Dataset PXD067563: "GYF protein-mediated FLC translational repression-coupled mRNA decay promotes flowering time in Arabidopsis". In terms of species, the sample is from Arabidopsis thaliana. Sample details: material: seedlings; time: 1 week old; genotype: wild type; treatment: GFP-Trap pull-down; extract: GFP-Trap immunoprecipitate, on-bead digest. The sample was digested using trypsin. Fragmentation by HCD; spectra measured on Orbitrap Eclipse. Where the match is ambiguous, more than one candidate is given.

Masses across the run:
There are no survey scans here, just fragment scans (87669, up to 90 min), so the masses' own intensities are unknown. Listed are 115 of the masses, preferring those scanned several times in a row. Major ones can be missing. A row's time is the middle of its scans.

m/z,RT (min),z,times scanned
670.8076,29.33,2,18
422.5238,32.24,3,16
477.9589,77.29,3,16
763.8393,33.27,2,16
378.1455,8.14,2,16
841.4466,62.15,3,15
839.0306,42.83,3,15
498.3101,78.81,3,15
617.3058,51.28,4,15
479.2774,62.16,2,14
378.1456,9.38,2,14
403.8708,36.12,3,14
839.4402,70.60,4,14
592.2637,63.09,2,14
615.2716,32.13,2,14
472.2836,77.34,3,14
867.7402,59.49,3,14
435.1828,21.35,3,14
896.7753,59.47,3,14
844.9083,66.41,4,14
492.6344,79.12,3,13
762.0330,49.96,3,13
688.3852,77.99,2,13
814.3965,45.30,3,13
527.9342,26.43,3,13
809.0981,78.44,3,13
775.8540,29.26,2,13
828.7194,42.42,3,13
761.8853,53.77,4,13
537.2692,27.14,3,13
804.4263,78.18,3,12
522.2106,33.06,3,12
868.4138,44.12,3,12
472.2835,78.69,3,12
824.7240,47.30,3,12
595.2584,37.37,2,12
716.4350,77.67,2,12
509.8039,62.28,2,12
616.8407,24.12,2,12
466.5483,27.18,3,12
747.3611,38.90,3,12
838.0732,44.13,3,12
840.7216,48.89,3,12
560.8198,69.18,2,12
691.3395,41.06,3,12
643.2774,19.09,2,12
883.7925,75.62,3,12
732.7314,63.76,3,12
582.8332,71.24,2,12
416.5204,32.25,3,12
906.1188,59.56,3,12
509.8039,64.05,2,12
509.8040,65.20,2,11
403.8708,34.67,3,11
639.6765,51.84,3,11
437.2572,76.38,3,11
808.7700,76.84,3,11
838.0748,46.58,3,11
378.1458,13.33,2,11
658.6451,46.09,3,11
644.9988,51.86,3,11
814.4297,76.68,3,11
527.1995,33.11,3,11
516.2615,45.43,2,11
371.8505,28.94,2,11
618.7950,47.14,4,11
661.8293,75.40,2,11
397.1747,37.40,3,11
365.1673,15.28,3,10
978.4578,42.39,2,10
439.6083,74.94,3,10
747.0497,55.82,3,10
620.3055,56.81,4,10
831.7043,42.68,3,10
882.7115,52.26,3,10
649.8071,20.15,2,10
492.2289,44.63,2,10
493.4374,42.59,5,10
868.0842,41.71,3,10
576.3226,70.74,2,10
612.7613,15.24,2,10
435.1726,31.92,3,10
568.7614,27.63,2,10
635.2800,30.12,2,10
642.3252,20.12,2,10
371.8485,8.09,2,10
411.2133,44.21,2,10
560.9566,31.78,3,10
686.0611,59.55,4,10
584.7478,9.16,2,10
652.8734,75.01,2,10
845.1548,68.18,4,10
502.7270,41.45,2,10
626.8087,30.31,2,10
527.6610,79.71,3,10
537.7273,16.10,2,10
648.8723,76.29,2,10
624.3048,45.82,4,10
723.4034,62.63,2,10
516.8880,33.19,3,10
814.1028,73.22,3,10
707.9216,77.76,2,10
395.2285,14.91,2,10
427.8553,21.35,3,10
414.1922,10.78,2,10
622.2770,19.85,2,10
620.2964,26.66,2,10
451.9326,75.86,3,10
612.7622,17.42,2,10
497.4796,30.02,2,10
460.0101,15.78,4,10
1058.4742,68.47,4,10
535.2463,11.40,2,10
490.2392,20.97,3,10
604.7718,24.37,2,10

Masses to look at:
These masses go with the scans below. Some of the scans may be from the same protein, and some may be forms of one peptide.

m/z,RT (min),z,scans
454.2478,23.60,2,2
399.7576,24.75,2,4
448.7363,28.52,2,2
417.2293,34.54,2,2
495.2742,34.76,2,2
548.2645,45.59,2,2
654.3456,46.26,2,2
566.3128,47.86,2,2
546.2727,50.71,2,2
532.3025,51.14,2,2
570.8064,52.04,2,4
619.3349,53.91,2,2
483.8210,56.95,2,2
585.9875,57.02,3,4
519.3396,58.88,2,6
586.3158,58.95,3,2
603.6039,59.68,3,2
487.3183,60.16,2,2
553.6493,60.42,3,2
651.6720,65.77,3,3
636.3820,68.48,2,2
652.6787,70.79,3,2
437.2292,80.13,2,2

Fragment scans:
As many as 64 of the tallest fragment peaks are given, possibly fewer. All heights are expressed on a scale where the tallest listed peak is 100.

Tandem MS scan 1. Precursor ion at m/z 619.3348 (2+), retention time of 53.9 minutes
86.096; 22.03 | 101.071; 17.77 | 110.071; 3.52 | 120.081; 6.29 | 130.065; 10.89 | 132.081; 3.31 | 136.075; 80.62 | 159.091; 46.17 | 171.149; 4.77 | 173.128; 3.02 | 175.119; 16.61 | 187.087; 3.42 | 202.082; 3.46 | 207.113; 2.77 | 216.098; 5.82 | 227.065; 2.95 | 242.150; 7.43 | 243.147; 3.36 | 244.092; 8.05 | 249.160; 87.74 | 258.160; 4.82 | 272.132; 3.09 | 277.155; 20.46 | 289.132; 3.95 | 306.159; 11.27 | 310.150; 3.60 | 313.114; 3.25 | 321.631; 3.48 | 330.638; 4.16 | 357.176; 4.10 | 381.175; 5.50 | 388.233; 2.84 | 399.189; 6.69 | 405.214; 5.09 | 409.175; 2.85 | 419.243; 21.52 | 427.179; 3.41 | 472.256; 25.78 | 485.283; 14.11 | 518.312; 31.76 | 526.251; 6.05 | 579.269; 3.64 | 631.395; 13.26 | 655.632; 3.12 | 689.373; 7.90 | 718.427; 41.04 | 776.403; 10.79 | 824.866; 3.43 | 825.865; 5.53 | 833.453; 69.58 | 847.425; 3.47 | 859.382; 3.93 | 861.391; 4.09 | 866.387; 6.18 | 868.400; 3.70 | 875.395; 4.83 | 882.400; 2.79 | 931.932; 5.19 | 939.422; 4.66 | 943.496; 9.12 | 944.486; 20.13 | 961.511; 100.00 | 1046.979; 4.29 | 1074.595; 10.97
Candidate: YLQDSIVLMR (prob. 99%)
Source protein: Leucine--tRNA ligase, cytoplasmic (At1g09620, F4I116)
What each peak is: 175.119 y1, 306.159 y2, 419.243 y3, 518.312 y4, 631.395 y5, 718.427 y6, 833.453 y7, 961.511 y8, 1074.595 y9, 277.155 b2, 405.214 b3, 289.132 y2-NH3, 943.496 y8-H2O, 944.486 y8-NH3, 472.256 y8-H2O^2, 249.160 a2, 216.098 internal QD-CO, 242.150 internal LQ, 244.092 internal QD, 357.176 internal LQD, 86.096 L/I immonium, 101.071 Q immonium, 136.075 Y immonium

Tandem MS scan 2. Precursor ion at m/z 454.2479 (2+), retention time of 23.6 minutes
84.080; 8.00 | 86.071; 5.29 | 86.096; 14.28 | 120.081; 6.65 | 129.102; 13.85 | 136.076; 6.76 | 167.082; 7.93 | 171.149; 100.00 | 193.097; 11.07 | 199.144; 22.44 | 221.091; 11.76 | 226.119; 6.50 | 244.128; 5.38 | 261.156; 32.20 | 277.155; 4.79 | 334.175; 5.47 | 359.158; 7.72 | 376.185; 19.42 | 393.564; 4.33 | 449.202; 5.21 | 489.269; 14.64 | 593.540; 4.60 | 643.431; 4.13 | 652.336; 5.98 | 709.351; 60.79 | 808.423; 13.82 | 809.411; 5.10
Candidate: VVGYLDNK (prob. 99%)
Source protein: Adenylyl-sulfate kinase 1, chloroplastic (APK1, Q43295)
What each peak is: 261.156 y2, 376.185 y3, 489.269 y4, 652.336 y5, 709.351 y6, 808.423 y7, 199.144 b2, 129.102 y1-H2O, 244.128 y2-NH3, 359.158 y3-NH3, 171.149 a2, 193.097 internal GY-CO, 221.091 internal GY, 277.155 internal YL, 334.175 internal GYL, 449.202 internal GYLD, 84.080 K-NH3 immonium, 86.096 L/I immonium, 136.076 Y immonium

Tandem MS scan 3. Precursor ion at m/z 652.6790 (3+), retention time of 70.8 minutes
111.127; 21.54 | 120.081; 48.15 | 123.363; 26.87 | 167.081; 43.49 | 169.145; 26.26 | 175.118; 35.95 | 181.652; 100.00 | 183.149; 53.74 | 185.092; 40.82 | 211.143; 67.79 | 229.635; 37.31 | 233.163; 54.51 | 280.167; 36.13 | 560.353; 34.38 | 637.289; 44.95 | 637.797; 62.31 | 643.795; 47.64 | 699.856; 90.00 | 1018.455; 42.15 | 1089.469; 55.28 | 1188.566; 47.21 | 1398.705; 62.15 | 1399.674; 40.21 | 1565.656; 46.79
Candidate: LFPSIPLVAEEDSHFVR (prob. 90%)
Source protein: Putative 3'(2'),5'-bisphosphate nucleotidase, mitochondrial (At4g05090, Q9M0Y6)
What each peak is: 175.118 y1, 1018.455 y8, 1188.566 y10, 699.856 y12^2, 1398.705 b13, 233.163 a2, 120.081 F immonium

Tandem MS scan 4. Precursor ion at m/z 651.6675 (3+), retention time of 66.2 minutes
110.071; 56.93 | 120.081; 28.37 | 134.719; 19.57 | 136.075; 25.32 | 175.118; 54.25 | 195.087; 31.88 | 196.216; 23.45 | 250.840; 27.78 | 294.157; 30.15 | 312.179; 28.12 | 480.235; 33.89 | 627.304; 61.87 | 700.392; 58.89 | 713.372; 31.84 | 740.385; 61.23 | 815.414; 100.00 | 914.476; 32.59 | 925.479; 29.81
Candidate: HGVWFLANNVDQFIHR (prob. 99%)
Source protein: Cyclin delta-3 (At2g23370, Q8RWU1)
What each peak is: 175.118 y1, 312.179 y2, 700.392 y5, 815.414 y6, 914.476 y7, 195.087 b2, 294.157 b3, 480.235 b4, 627.304 b5, 740.385 b6, 925.479 b8, 110.071 H immonium, 120.081 F immonium

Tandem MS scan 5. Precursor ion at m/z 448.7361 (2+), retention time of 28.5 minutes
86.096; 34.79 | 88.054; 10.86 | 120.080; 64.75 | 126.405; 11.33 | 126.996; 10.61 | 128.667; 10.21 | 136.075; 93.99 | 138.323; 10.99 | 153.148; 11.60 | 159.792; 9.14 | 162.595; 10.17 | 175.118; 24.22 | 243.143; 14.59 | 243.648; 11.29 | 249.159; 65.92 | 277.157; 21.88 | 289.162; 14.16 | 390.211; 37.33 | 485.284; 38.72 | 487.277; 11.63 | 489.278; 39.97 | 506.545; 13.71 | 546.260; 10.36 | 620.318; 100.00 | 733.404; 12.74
Candidate: YLMVASGR (prob. 99%)
Source protein: Putative 3'(2'),5'-bisphosphate nucleotidase, mitochondrial (At4g05090, Q9M0Y6)
What each peak is: 175.118 y1, 390.211 y4, 489.278 y5, 620.318 y6, 733.404 y7, 277.157 b2, 249.159 a2, 86.096 L/I immonium, 136.075 Y immonium

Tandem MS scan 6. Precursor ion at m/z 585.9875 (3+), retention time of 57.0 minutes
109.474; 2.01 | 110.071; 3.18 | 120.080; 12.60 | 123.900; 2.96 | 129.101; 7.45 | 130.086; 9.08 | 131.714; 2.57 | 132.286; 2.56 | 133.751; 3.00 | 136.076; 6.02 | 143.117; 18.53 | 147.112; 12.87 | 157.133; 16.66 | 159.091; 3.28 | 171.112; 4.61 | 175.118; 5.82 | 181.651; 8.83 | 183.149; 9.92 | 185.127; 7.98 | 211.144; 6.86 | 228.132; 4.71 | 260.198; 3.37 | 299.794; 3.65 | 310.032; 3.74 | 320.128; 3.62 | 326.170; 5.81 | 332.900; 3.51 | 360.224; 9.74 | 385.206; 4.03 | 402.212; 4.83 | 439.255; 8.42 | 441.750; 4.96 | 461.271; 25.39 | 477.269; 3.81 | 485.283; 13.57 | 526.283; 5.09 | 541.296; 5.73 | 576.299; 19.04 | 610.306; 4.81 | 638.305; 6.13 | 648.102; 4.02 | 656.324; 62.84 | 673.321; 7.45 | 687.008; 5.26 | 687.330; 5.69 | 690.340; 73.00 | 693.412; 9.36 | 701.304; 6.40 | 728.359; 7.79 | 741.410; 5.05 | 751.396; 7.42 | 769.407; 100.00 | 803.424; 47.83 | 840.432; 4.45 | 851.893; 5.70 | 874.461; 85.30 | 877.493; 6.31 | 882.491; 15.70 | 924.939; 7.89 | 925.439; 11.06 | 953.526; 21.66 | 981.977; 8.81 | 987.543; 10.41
Candidate: KDSPLDIIAINDTGGVK (prob. 99%)
Source protein: Glyceraldehyde-3-phosphate dehydrogenase GAPA1, chloroplastic (GAPA1, P25856)
What each peak is: 147.112 y1, 360.224 y4, 461.271 y5, 576.299 y6, 690.340 y7, 803.424 y8, 402.212 y8^2, 874.461 y9, 987.543 y10, 541.296 b5, 656.324 b6, 769.407 b7, 385.206 b7^2, 882.491 b8, 441.750 b8^2, 953.526 b9, 477.269 b9^2, 129.101 y1-H2O, 130.086 y1-NH3, 673.321 y7-NH3, 751.396 b7-H2O, 741.410 a7, 157.133 internal IA-CO, 183.149 internal PL-CO, 185.127 internal IA, 211.144 internal PL, 228.132 internal IN, 326.170 internal PLD, 439.255 internal PLDI

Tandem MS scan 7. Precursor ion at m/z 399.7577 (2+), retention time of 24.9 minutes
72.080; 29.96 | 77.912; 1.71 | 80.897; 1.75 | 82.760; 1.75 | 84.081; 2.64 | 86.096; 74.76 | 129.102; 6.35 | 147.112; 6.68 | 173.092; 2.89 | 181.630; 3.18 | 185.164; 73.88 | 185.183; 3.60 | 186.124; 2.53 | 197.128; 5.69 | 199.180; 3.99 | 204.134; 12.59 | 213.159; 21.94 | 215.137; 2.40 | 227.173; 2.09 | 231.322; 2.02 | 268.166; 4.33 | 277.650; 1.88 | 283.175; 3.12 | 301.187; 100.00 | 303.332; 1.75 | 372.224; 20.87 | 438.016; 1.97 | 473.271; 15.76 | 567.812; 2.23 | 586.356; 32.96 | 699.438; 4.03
Candidate: VIITAPGK (prob. 50%) / VLITAPGK (prob. 50%)
The sequence fits with Ile and with Leu.
Source protein: Glyceraldehyde-3-phosphate dehydrogenase GAPA1, chloroplastic (GAPA1, P25856) (or a close relative)
What each peak is for the leading candidate: 147.112 y1, 204.134 y2, 301.187 y3, 372.224 y4, 473.271 y5, 586.356 y6, 699.438 y7, 213.159 b2, 129.102 y1-H2O, 186.124 y2-H2O, 283.175 y3-H2O, 185.164 a2, 173.092 internal TA, 197.128 internal IT-H2O, 199.180 internal II-CO, 215.137 internal IT, 227.173 internal II, 72.080 V immonium, 84.081 K-NH3 immonium, 86.096 L/I immonium

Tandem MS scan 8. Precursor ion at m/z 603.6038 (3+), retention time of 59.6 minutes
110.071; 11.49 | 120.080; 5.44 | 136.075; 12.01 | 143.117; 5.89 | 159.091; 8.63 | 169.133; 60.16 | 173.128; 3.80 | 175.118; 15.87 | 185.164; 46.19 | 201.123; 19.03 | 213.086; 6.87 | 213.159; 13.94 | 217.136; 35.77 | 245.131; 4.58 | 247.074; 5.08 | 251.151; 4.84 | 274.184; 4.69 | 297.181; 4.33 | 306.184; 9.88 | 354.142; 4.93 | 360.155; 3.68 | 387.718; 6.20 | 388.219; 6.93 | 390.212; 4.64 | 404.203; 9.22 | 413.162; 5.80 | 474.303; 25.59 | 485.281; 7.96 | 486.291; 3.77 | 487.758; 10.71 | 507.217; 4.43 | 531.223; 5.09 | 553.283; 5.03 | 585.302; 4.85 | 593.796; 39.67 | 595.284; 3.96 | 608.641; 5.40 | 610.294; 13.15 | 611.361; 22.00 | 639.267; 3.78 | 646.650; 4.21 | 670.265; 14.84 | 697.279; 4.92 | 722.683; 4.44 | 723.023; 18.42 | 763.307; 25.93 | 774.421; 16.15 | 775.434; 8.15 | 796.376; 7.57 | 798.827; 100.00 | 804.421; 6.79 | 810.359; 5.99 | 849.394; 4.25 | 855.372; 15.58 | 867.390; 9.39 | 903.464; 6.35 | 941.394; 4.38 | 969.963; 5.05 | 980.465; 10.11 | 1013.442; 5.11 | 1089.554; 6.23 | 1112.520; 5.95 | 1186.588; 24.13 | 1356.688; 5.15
Candidate: VIAWYDNEWGYSQR with a sodium ion in place of a proton (+21.982 Da) (unlocalised) (prob. 90%)
Source protein: Glyceraldehyde-3-phosphate dehydrogenase GAPA1, chloroplastic (GAPA1, P25856) (or a close relative)
What each peak is: 175.118 y1, 390.212 y3, 553.283 y4, 610.294 y5, 796.376 y6, 531.223 y8^2, 670.265 y10^2, 763.307 y11^2, 798.827 y12^2, 855.372 y13^2, 213.159 b2, 1013.442 b8, 185.164 a2, 136.075 Y immonium, 159.091 W immonium

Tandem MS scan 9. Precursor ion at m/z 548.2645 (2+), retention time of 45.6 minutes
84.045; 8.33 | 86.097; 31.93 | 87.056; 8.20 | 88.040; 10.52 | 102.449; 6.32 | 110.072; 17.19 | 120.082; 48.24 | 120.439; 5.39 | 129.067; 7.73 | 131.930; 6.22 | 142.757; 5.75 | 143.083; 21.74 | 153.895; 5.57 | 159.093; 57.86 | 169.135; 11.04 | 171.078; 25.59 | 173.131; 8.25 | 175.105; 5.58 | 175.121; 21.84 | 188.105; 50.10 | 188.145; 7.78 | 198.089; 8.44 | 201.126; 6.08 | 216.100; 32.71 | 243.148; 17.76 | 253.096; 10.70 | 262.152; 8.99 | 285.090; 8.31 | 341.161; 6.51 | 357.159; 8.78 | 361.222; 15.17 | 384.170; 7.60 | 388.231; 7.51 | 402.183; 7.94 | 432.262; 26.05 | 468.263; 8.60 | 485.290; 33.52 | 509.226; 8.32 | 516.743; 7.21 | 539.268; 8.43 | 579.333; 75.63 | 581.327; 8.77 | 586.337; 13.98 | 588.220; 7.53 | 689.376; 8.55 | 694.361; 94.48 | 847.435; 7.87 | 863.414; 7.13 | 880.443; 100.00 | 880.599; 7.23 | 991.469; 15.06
Candidate: NTWDFAVSR (prob. 99%)
Source protein: Outer envelope pore protein 24B, chloroplastic (OEP24B, Q8H0Y1)
What each peak is: 175.121 y1, 262.152 y2, 361.222 y3, 432.262 y4, 579.333 y5, 694.361 y6, 880.443 y7, 216.100 b2, 402.183 b3, 863.414 y7-NH3, 198.089 b2-H2O, 384.170 b3-H2O, 87.056 a1, 188.105 a2, 539.268 p-H2O^2, 88.040 D immonium, 120.082 F immonium, 159.093 W immonium

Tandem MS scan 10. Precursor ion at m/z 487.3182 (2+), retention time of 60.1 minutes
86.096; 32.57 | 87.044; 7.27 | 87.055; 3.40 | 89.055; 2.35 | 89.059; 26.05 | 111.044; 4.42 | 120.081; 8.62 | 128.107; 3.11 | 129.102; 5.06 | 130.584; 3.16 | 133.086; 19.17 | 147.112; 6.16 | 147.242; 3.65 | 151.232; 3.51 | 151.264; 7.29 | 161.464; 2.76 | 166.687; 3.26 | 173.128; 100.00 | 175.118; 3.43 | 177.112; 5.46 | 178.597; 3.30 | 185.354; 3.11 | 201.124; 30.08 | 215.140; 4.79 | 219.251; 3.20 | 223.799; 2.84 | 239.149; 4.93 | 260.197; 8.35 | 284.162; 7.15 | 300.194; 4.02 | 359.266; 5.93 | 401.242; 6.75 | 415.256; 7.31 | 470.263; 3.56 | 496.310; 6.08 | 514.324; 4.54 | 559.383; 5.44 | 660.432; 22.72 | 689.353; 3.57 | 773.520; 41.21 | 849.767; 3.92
Candidate: SILTSIVLK (prob. 99%)
Source protein: Aspartokinase 1, chloroplastic (AK1, Q9LYU8)
What each peak is: 147.112 y1, 260.197 y2, 359.266 y3, 559.383 y5, 660.432 y6, 773.520 y7, 201.124 b2, 415.256 b4, 129.102 y1-H2O, 173.128 a2, 215.140 internal LT, 300.194 internal SIV, 401.242 internal TSIV, 86.096 L/I immonium

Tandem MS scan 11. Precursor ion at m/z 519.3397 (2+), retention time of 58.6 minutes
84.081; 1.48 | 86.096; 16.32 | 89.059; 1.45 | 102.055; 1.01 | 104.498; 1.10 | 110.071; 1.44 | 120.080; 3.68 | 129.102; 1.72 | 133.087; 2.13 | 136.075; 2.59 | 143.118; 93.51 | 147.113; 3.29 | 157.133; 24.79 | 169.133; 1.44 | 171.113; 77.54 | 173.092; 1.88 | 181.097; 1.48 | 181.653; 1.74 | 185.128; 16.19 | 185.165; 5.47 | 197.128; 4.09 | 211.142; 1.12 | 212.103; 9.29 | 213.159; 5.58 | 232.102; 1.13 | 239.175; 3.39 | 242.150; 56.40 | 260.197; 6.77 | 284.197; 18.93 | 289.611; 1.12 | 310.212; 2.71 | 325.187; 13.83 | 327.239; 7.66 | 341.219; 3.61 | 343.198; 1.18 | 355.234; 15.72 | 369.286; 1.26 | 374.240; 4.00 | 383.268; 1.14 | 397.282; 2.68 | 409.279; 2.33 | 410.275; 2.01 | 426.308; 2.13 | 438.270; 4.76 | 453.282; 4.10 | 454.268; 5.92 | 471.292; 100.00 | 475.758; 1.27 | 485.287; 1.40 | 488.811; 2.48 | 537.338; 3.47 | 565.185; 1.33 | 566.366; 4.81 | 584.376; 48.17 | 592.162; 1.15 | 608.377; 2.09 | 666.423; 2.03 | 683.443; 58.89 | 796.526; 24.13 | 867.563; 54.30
Candidate: AVALVLPNLK (prob. 99%)
Source protein: Glyceraldehyde-3-phosphate dehydrogenase GAPA1, chloroplastic (GAPA1, P25856) (or a close relative)
What each peak is: 147.113 y1, 260.197 y2, 374.240 y3, 471.292 y4, 584.376 y5, 683.443 y6, 796.526 y7, 867.563 y8, 171.113 b2, 242.150 b3, 355.234 b4, 129.102 y1-H2O, 453.282 y4-H2O, 454.268 y4-NH3, 666.423 y6-NH3, 143.118 a2, 327.239 a4, 157.133 internal AL-CO, 185.128 internal AL, 185.165 internal LV-CO, 211.142 internal LP, 212.103 internal PN, 213.159 internal LV, 284.197 internal VAL, 310.212 internal VLP, 325.187 internal LPN, 383.268 internal VALV, 397.282 internal ALVL, 438.270 internal LPNL, 84.081 K-NH3 immonium, 86.096 L/I immonium

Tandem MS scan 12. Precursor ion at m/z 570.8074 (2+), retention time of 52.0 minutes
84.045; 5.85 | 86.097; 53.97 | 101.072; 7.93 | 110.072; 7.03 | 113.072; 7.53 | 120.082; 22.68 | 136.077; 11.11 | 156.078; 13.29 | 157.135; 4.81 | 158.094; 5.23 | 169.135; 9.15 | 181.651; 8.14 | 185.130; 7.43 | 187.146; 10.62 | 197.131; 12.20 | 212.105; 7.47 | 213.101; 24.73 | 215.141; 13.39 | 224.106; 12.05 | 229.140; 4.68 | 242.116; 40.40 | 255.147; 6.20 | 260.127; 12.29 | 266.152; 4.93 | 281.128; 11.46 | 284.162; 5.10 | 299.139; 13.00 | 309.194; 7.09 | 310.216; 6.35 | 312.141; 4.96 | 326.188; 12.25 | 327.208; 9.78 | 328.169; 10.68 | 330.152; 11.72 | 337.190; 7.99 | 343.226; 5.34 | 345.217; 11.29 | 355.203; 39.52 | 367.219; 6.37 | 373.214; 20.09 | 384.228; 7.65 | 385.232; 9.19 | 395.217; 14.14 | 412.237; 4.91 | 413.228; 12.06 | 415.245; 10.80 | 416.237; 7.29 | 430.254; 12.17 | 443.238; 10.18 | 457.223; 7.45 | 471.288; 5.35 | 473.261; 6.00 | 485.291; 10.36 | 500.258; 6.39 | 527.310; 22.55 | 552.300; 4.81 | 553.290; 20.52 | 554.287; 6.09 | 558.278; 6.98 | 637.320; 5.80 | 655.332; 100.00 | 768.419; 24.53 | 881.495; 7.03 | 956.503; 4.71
Candidate: ASTIIPTMIGH (prob. 99%)
Source protein: Small ribosomal subunit protein uS19c (rps19, P56808)
What each peak is: 156.078 y1, 213.101 y2, 326.188 y3, 558.278 y5, 655.332 y6, 328.169 y6^2, 768.419 y7, 881.495 y8, 260.127 b3, 373.214 b4, 637.320 y6-H2O, 242.116 b3-H2O, 355.203 b4-H2O, 345.217 a4, 187.146 internal TI-CO, 197.131 internal TI-H2O, 215.141 internal TI, 312.141 internal PTM-H2O, 330.152 internal PTM, 443.238 internal IPTM, 500.258 internal PTMIG, 86.097 L/I immonium, 110.072 H immonium

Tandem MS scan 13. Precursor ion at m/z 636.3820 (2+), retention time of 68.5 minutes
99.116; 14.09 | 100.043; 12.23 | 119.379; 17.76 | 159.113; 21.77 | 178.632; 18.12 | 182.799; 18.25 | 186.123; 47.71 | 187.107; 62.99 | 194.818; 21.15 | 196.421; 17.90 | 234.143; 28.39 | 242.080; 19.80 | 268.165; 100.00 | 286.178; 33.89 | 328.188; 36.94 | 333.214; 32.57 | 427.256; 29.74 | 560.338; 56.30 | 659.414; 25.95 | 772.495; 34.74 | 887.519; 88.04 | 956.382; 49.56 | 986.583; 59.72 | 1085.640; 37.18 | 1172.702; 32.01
Candidate: VSVVDLVVQVSK (prob. 99%)
Source protein: Glyceraldehyde-3-phosphate dehydrogenase GAPA1, chloroplastic (GAPA1, P25856) (or a close relative)
What each peak is: 234.143 y2, 333.214 y3, 560.338 y5, 659.414 y6, 772.495 y7, 887.519 y8, 986.583 y9, 1085.640 y10, 1172.702 y11, 187.107 b2, 286.178 b3, 268.165 b3-H2O, 159.113 a2, 328.188 internal VDL, 427.256 internal VVDL

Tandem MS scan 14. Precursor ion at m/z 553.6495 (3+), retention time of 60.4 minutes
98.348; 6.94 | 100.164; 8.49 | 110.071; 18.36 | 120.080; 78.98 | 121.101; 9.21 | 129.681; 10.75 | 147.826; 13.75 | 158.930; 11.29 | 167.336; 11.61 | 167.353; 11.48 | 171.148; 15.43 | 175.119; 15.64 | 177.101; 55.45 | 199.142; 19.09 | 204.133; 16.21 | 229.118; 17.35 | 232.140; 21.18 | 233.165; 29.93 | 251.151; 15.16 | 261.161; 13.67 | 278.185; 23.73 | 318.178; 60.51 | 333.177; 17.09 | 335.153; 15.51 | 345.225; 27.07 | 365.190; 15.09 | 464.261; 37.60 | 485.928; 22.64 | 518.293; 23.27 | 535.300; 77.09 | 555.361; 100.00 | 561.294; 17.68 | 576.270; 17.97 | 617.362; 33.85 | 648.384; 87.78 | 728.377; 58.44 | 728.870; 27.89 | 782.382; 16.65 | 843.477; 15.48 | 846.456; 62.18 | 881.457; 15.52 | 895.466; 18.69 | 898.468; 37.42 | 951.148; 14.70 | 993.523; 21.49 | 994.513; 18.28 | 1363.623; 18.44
Candidate: HLNVAIIDNNPLLGR (prob. 99%)
Source protein: Ubiquinone biosynthesis monooxygenase COQ6, mitochondrial (COQ6, A0A5S9XFA2)
What each peak is: 175.119 y1, 232.140 y2, 345.225 y3, 555.361 y5, 278.185 y5^2, 898.468 y8, 251.151 b2, 365.190 b3, 464.261 b4, 535.300 b5, 648.384 b6, 881.457 y8-NH3, 110.071 H immonium

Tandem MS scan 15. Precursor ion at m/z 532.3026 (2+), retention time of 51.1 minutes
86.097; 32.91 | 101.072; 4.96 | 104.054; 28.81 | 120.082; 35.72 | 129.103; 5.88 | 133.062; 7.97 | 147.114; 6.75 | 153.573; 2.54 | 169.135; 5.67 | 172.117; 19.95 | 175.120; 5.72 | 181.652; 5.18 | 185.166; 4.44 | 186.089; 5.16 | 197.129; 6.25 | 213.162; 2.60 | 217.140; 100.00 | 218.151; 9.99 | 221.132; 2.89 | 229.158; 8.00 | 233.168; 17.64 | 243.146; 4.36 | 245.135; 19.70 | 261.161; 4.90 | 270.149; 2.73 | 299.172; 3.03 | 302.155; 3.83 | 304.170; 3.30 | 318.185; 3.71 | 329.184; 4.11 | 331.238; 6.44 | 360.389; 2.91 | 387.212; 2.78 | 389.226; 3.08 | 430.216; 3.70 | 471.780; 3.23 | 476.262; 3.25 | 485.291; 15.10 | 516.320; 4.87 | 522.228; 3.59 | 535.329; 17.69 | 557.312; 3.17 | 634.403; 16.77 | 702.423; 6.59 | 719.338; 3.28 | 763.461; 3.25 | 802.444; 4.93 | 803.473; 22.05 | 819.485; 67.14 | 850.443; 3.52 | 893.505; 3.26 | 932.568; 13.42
Candidate: MLGQVGFLAK (prob. 99%)
Source protein: Aspartokinase 1, chloroplastic (AK1, Q9LYU8)
What each peak is: 147.114 y1, 218.151 y2, 331.238 y3, 535.329 y5, 634.403 y6, 819.485 y8, 932.568 y9, 245.135 b2, 302.155 b3, 430.216 b4, 129.103 y1-H2O, 802.444 y8-NH3, 217.140 a2, 186.089 internal GQ, 233.168 internal FL-CO, 261.161 internal FL, 299.172 internal LGQ, 304.170 internal VGF, 318.185 internal GFL, 389.226 internal GFLA, 86.097 L/I immonium, 101.072 Q immonium, 104.054 M immonium, 120.082 F immonium

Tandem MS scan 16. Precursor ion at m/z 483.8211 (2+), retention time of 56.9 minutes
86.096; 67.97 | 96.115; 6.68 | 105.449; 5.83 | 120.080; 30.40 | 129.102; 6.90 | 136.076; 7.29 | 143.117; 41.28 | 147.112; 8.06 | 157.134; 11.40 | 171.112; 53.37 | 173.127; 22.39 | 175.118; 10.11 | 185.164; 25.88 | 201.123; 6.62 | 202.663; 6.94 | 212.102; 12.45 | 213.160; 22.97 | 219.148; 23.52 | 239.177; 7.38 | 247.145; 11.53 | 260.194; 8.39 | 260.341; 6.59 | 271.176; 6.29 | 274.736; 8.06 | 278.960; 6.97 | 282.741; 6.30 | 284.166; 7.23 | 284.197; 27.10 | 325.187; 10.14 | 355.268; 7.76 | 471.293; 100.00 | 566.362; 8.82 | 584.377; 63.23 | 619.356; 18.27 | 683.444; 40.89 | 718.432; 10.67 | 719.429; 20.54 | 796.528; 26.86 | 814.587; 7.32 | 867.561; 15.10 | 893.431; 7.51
Against scan 11, this peptide measures about 71.04 Da lighter. Shared peaks include scan 11's y1, y2, y4, y5, y6, y7 and y8. Shifted by that mass: scan 11's b3 to 171.112 (b2 here), b4 to 284.197 (b3 here).
Candidate: VALVLPNLK (prob. 99%)
Source protein: Glyceraldehyde-3-phosphate dehydrogenase GAPA1, chloroplastic (GAPA1, P25856) (or a close relative)
What each peak is: 147.112 y1, 260.194 y2, 471.293 y4, 584.377 y5, 683.444 y6, 796.528 y7, 867.561 y8, 171.112 b2, 284.197 b3, 129.102 y1-H2O, 143.117 a2, 185.164 internal LV-CO, 212.102 internal PN, 213.160 internal LV, 325.187 internal LPN, 86.096 L/I immonium

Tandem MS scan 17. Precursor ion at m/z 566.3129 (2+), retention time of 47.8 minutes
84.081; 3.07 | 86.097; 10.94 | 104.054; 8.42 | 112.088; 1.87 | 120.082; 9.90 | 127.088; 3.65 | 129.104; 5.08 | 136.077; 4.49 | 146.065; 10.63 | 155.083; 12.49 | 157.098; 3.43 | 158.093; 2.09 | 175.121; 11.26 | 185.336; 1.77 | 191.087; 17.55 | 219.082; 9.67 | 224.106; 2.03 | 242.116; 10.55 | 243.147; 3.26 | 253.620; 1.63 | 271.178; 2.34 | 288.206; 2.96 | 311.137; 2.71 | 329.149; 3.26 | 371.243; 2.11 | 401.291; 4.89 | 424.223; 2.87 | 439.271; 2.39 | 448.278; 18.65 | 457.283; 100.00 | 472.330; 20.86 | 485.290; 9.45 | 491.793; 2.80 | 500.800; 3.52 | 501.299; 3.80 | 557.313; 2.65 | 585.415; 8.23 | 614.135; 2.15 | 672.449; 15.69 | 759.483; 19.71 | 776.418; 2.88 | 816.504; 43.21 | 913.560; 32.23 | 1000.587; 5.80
Candidate: MSPGSSIALLR (prob. 99%)
Source protein: Cyclin delta-3 (At2g23370, Q8RWU1)
What each peak is: 175.121 y1, 288.206 y2, 401.291 y3, 472.330 y4, 585.415 y5, 672.449 y6, 759.483 y7, 816.504 y8, 913.560 y9, 457.283 y9^2, 1000.587 y10, 500.800 y10^2, 219.082 b2, 158.093 y1-NH3, 271.178 y2-NH3, 371.243 y7-H2O^2, 448.278 y9-H2O^2, 491.793 y10-H2O^2, 191.087 a2, 557.313 p-H2O^2, 127.088 internal PG-CO, 155.083 internal PG, 224.106 internal SPG-H2O, 242.116 internal SPG, 329.149 internal SPGS, 86.097 L/I immonium, 104.054 M immonium, 112.088 R-NH3 immonium, 501.299 y10^2 13C

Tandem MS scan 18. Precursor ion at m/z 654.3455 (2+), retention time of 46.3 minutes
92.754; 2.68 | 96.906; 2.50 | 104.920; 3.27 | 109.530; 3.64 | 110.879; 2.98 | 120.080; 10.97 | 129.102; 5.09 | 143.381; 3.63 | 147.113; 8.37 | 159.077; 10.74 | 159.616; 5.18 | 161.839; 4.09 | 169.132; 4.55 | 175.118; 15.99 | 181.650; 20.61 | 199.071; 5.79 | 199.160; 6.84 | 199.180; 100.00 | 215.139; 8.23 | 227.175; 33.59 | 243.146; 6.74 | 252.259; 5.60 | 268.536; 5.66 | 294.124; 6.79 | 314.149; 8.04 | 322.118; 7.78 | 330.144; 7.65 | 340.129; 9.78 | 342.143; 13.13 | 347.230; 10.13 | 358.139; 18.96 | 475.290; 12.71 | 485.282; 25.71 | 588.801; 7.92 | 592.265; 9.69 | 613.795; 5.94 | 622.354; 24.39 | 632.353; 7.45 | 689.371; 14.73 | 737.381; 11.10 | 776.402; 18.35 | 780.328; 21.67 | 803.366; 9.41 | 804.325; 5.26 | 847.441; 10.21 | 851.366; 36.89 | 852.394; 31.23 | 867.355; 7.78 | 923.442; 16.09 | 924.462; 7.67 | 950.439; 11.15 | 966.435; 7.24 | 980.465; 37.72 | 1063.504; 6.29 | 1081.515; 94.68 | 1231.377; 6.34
Candidate: IITGADDFGASLK (prob. 99%)
Source protein: DNA damage-repair/toleration protein DRT102 (DRT102, Q05212)
What each peak is: 147.113 y1, 347.230 y3, 475.290 y5, 622.354 y6, 737.381 y7, 923.442 y9, 980.465 y10, 1081.515 y11, 227.175 b2, 129.102 y1-H2O, 1063.504 y11-H2O, 588.801 y12-H2O^2, 199.180 a2, 159.077 internal TG, 215.139 internal IT, 120.080 F immonium

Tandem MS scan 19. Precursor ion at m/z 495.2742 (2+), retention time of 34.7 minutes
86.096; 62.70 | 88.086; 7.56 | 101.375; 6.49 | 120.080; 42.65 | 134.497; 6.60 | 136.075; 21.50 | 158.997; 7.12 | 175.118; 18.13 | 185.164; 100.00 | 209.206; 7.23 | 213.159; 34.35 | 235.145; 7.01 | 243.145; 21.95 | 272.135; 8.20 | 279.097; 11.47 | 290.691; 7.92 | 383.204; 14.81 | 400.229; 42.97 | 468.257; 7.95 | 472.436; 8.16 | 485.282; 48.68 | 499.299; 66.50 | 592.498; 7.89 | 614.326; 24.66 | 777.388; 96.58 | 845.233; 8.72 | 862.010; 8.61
Candidate: LVYDVPGAR (prob. 99%)
Source protein: glutamate-1-semialdehyde 2,1-aminomutase (AT9943_LOCUS13094, A0A7G2ESI9)
What each peak is: 175.118 y1, 400.229 y4, 499.299 y5, 614.326 y6, 777.388 y7, 213.159 b2, 383.204 y4-NH3, 185.164 a2, 279.097 internal YD, 86.096 L/I immonium, 136.075 Y immonium

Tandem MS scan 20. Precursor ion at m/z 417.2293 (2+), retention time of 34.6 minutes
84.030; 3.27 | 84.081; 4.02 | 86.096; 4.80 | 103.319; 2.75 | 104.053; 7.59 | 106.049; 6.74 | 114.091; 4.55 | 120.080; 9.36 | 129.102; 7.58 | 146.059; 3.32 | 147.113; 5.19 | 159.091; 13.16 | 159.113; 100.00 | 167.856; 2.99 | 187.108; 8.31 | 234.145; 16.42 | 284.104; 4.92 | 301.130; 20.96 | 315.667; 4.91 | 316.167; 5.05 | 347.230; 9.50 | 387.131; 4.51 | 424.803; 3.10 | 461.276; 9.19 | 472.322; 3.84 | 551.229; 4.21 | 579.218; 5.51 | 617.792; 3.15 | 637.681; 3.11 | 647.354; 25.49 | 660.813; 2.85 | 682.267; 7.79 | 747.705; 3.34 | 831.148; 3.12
Candidate: SVWNLSK (prob. 98%)
Source protein: DNA damage-repair/toleration protein DRT102 (DRT102, Q05212)
What each peak is: 147.113 y1, 234.145 y2, 347.230 y3, 461.276 y4, 647.354 y5, 187.108 b2, 129.102 y1-H2O, 315.667 y5-NH3^2, 159.113 a2, 301.130 internal WN, 84.081 K-NH3 immonium, 86.096 L/I immonium, 159.091 W immonium

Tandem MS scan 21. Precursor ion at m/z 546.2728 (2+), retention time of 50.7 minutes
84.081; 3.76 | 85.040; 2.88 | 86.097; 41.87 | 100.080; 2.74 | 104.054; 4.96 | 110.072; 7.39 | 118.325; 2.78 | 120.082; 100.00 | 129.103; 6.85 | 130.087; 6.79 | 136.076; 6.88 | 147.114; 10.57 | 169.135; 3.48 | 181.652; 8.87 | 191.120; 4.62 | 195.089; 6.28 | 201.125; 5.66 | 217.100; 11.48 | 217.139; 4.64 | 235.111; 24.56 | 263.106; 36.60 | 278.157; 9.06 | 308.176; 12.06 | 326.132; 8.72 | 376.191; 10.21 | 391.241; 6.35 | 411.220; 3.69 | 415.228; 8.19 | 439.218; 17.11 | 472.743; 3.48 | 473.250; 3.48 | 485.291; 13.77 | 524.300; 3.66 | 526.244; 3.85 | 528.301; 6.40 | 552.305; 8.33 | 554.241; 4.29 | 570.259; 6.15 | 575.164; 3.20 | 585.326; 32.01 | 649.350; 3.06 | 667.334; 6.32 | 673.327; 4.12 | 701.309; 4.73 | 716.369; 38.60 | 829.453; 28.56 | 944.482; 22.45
Candidate: FDLMGHIMK (prob. 99%)
Source protein: Pullulanase 1, chloroplastic (PU1, Q8GTR4)
What each peak is: 147.114 y1, 278.157 y2, 391.241 y3, 528.301 y4, 585.326 y5, 716.369 y6, 829.453 y7, 415.228 y7^2, 944.482 y8, 472.743 y8^2, 263.106 b2, 376.191 b3, 701.309 b6, 129.103 y1-H2O, 130.087 y1-NH3, 235.111 a2, 195.089 internal GH, 308.176 internal GHI, 326.132 internal MGH, 439.218 internal LMGH, 84.081 K-NH3 immonium, 86.097 L/I immonium, 104.054 M immonium, 110.072 H immonium, 120.082 F immonium

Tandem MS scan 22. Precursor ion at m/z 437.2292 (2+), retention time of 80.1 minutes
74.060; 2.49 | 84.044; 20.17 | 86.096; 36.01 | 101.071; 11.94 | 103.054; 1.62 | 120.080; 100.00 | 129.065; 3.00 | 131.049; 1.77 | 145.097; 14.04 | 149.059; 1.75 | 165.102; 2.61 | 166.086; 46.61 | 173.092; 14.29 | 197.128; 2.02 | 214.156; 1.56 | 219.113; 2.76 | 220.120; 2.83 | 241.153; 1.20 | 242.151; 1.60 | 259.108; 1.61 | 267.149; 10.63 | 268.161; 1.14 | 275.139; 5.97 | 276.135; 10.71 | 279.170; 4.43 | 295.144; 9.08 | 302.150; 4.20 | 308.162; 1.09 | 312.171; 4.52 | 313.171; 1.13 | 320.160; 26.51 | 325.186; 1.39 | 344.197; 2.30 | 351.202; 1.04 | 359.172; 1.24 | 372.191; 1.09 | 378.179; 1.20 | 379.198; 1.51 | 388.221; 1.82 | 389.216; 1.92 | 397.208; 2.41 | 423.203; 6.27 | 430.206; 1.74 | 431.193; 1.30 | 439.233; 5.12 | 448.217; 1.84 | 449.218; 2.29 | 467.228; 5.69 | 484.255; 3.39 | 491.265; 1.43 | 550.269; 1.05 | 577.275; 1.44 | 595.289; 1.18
Candidate: TAFFQLF (prob. 95%)
Source protein: hypothetical protein (AXX17_At1g17890, A0A178W6J0)
What each peak is: 166.086 y1, 279.170 y2, 173.092 b2, 320.160 b3, 467.228 b4, 595.289 b5, 389.216 y3-H2O, 302.150 b3-H2O, 449.218 b4-H2O, 577.275 b5-H2O, 74.060 a1, 145.097 a2, 439.233 a4, 214.156 internal QL-CO, 219.113 internal AF, 242.151 internal QL, 267.149 internal FF-CO, 276.135 internal FQ, 295.144 internal FF, 423.203 internal FFQ, 84.044 Q-NH3 immonium, 86.096 L/I immonium, 101.071 Q immonium, 120.080 F immonium

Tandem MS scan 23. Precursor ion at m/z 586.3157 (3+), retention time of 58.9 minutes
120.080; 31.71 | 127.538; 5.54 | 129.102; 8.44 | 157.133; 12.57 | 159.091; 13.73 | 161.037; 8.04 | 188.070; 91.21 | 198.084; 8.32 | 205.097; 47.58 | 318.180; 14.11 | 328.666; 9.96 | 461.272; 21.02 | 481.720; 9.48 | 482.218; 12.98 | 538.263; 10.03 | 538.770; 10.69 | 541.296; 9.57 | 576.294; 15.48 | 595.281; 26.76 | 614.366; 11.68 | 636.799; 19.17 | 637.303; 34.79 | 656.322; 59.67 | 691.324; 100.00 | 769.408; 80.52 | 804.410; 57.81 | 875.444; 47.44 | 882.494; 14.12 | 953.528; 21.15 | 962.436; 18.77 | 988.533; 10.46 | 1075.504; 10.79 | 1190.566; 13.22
Compared with scan 6, the neutral mass is about 0.98 Da heavier. Shared peaks include that scan's b5, b6, b7, b8, b9, y5 and y6. Moved by the same mass: scan 6's y7 to 691.324, y8 to 804.410, y9 to 875.444, y10 to 988.533.
Candidate: KDSPLDIIAIN[Deamidated]DTGGVK (prob. 99%)
Source protein: Glyceraldehyde-3-phosphate dehydrogenase GAPA1, chloroplastic (GAPA1, P25856)
What each peak is: 461.272 y5, 576.294 y6, 691.324 y7, 804.410 y8, 875.444 y9, 988.533 y10, 541.296 b5, 656.322 b6, 328.666 b6^2, 769.408 b7, 882.494 b8, 953.528 b9, 129.102 y1-H2O

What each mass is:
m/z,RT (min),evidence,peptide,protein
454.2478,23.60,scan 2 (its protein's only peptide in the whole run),VVGYLDNK,APK1 (rests on one peptide)
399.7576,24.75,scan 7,VIITAPGK (I or L uncertain),GAPA1 (or a close relative)
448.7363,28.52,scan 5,YLMVASGR,At4g05090
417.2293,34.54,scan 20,SVWNLSK,DRT102
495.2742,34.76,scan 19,LVYDVPGAR,"glutamate-1-semialdehyde 2,1-aminomutase (A0A7G2ESI9)"
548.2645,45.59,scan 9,NTWDFAVSR,OEP24B
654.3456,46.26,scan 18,IITGADDFGASLK,DRT102
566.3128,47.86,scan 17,MSPGSSIALLR,Cyclin delta-3 (Q8RWU1)
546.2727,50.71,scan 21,FDLMGHIMK,PU1
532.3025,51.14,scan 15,MLGQVGFLAK,AK1
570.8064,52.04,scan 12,ASTIIPTMIGH,rps19
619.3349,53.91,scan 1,YLQDSIVLMR,At1g09620
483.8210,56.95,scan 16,VALVLPNLK,GAPA1 (or a close relative)
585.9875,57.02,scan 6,KDSPLDIIAINDTGGVK,GAPA1
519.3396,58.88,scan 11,AVALVLPNLK,GAPA1 (or a close relative)
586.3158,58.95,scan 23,KDSPLDIIAIN[Deamidated]DTGGVK,GAPA1
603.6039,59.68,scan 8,VIAWYDNEWGYSQR with a sodium ion in place of a proton (+21.982 Da) (unlocalised),GAPA1 (or a close relative)
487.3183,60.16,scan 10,SILTSIVLK,AK1
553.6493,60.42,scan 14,HLNVAIIDNNPLLGR,COQ6
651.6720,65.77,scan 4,HGVWFLANNVDQFIHR,Cyclin delta-3 (Q8RWU1)
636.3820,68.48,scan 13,VSVVDLVVQVSK,GAPA1 (or a close relative)
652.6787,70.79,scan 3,LFPSIPLVAEEDSHFVR,At4g05090
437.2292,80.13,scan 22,TAFFQLF,hypothetical protein (A0A178W6J0)

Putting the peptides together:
- Scans 3 and 5: 2 peptides of Putative 3'(2'),5'-bisphosphate nucleotidase, mitochondrial (At4g05090, Q9M0Y6). These scans cover residues 105-121 and 309-316 of its 397 residues.
- Scans 4 and 17: 2 peptides of Cyclin delta-3 (At2g23370, Q8RWU1). These scans cover residues 85-95 and 113-128 of its 340 residues.
- Scans 6, 7, 8, 11, 13, 16 and 23: 6 peptides of Glyceraldehyde-3-phosphate dehydrogenase GAPA1, chloroplastic (GAPA1, P25856). These scans cover residues 84-100, 179-186, 276-285, 300-311 and 370-383 of its 396 residues. 5 of the peptides could also come from a close relative.
- Scans 10 and 15: 2 peptides of Aspartokinase 1, chloroplastic (AK1, Q9LYU8). These scans cover residues 389-397 and 410-419 of its 569 residues.
- Scans 18 and 20: 2 peptides of DNA damage-repair/toleration protein DRT102 (DRT102, Q05212). These scans cover residues 14-26 and 247-253 of its 310 residues.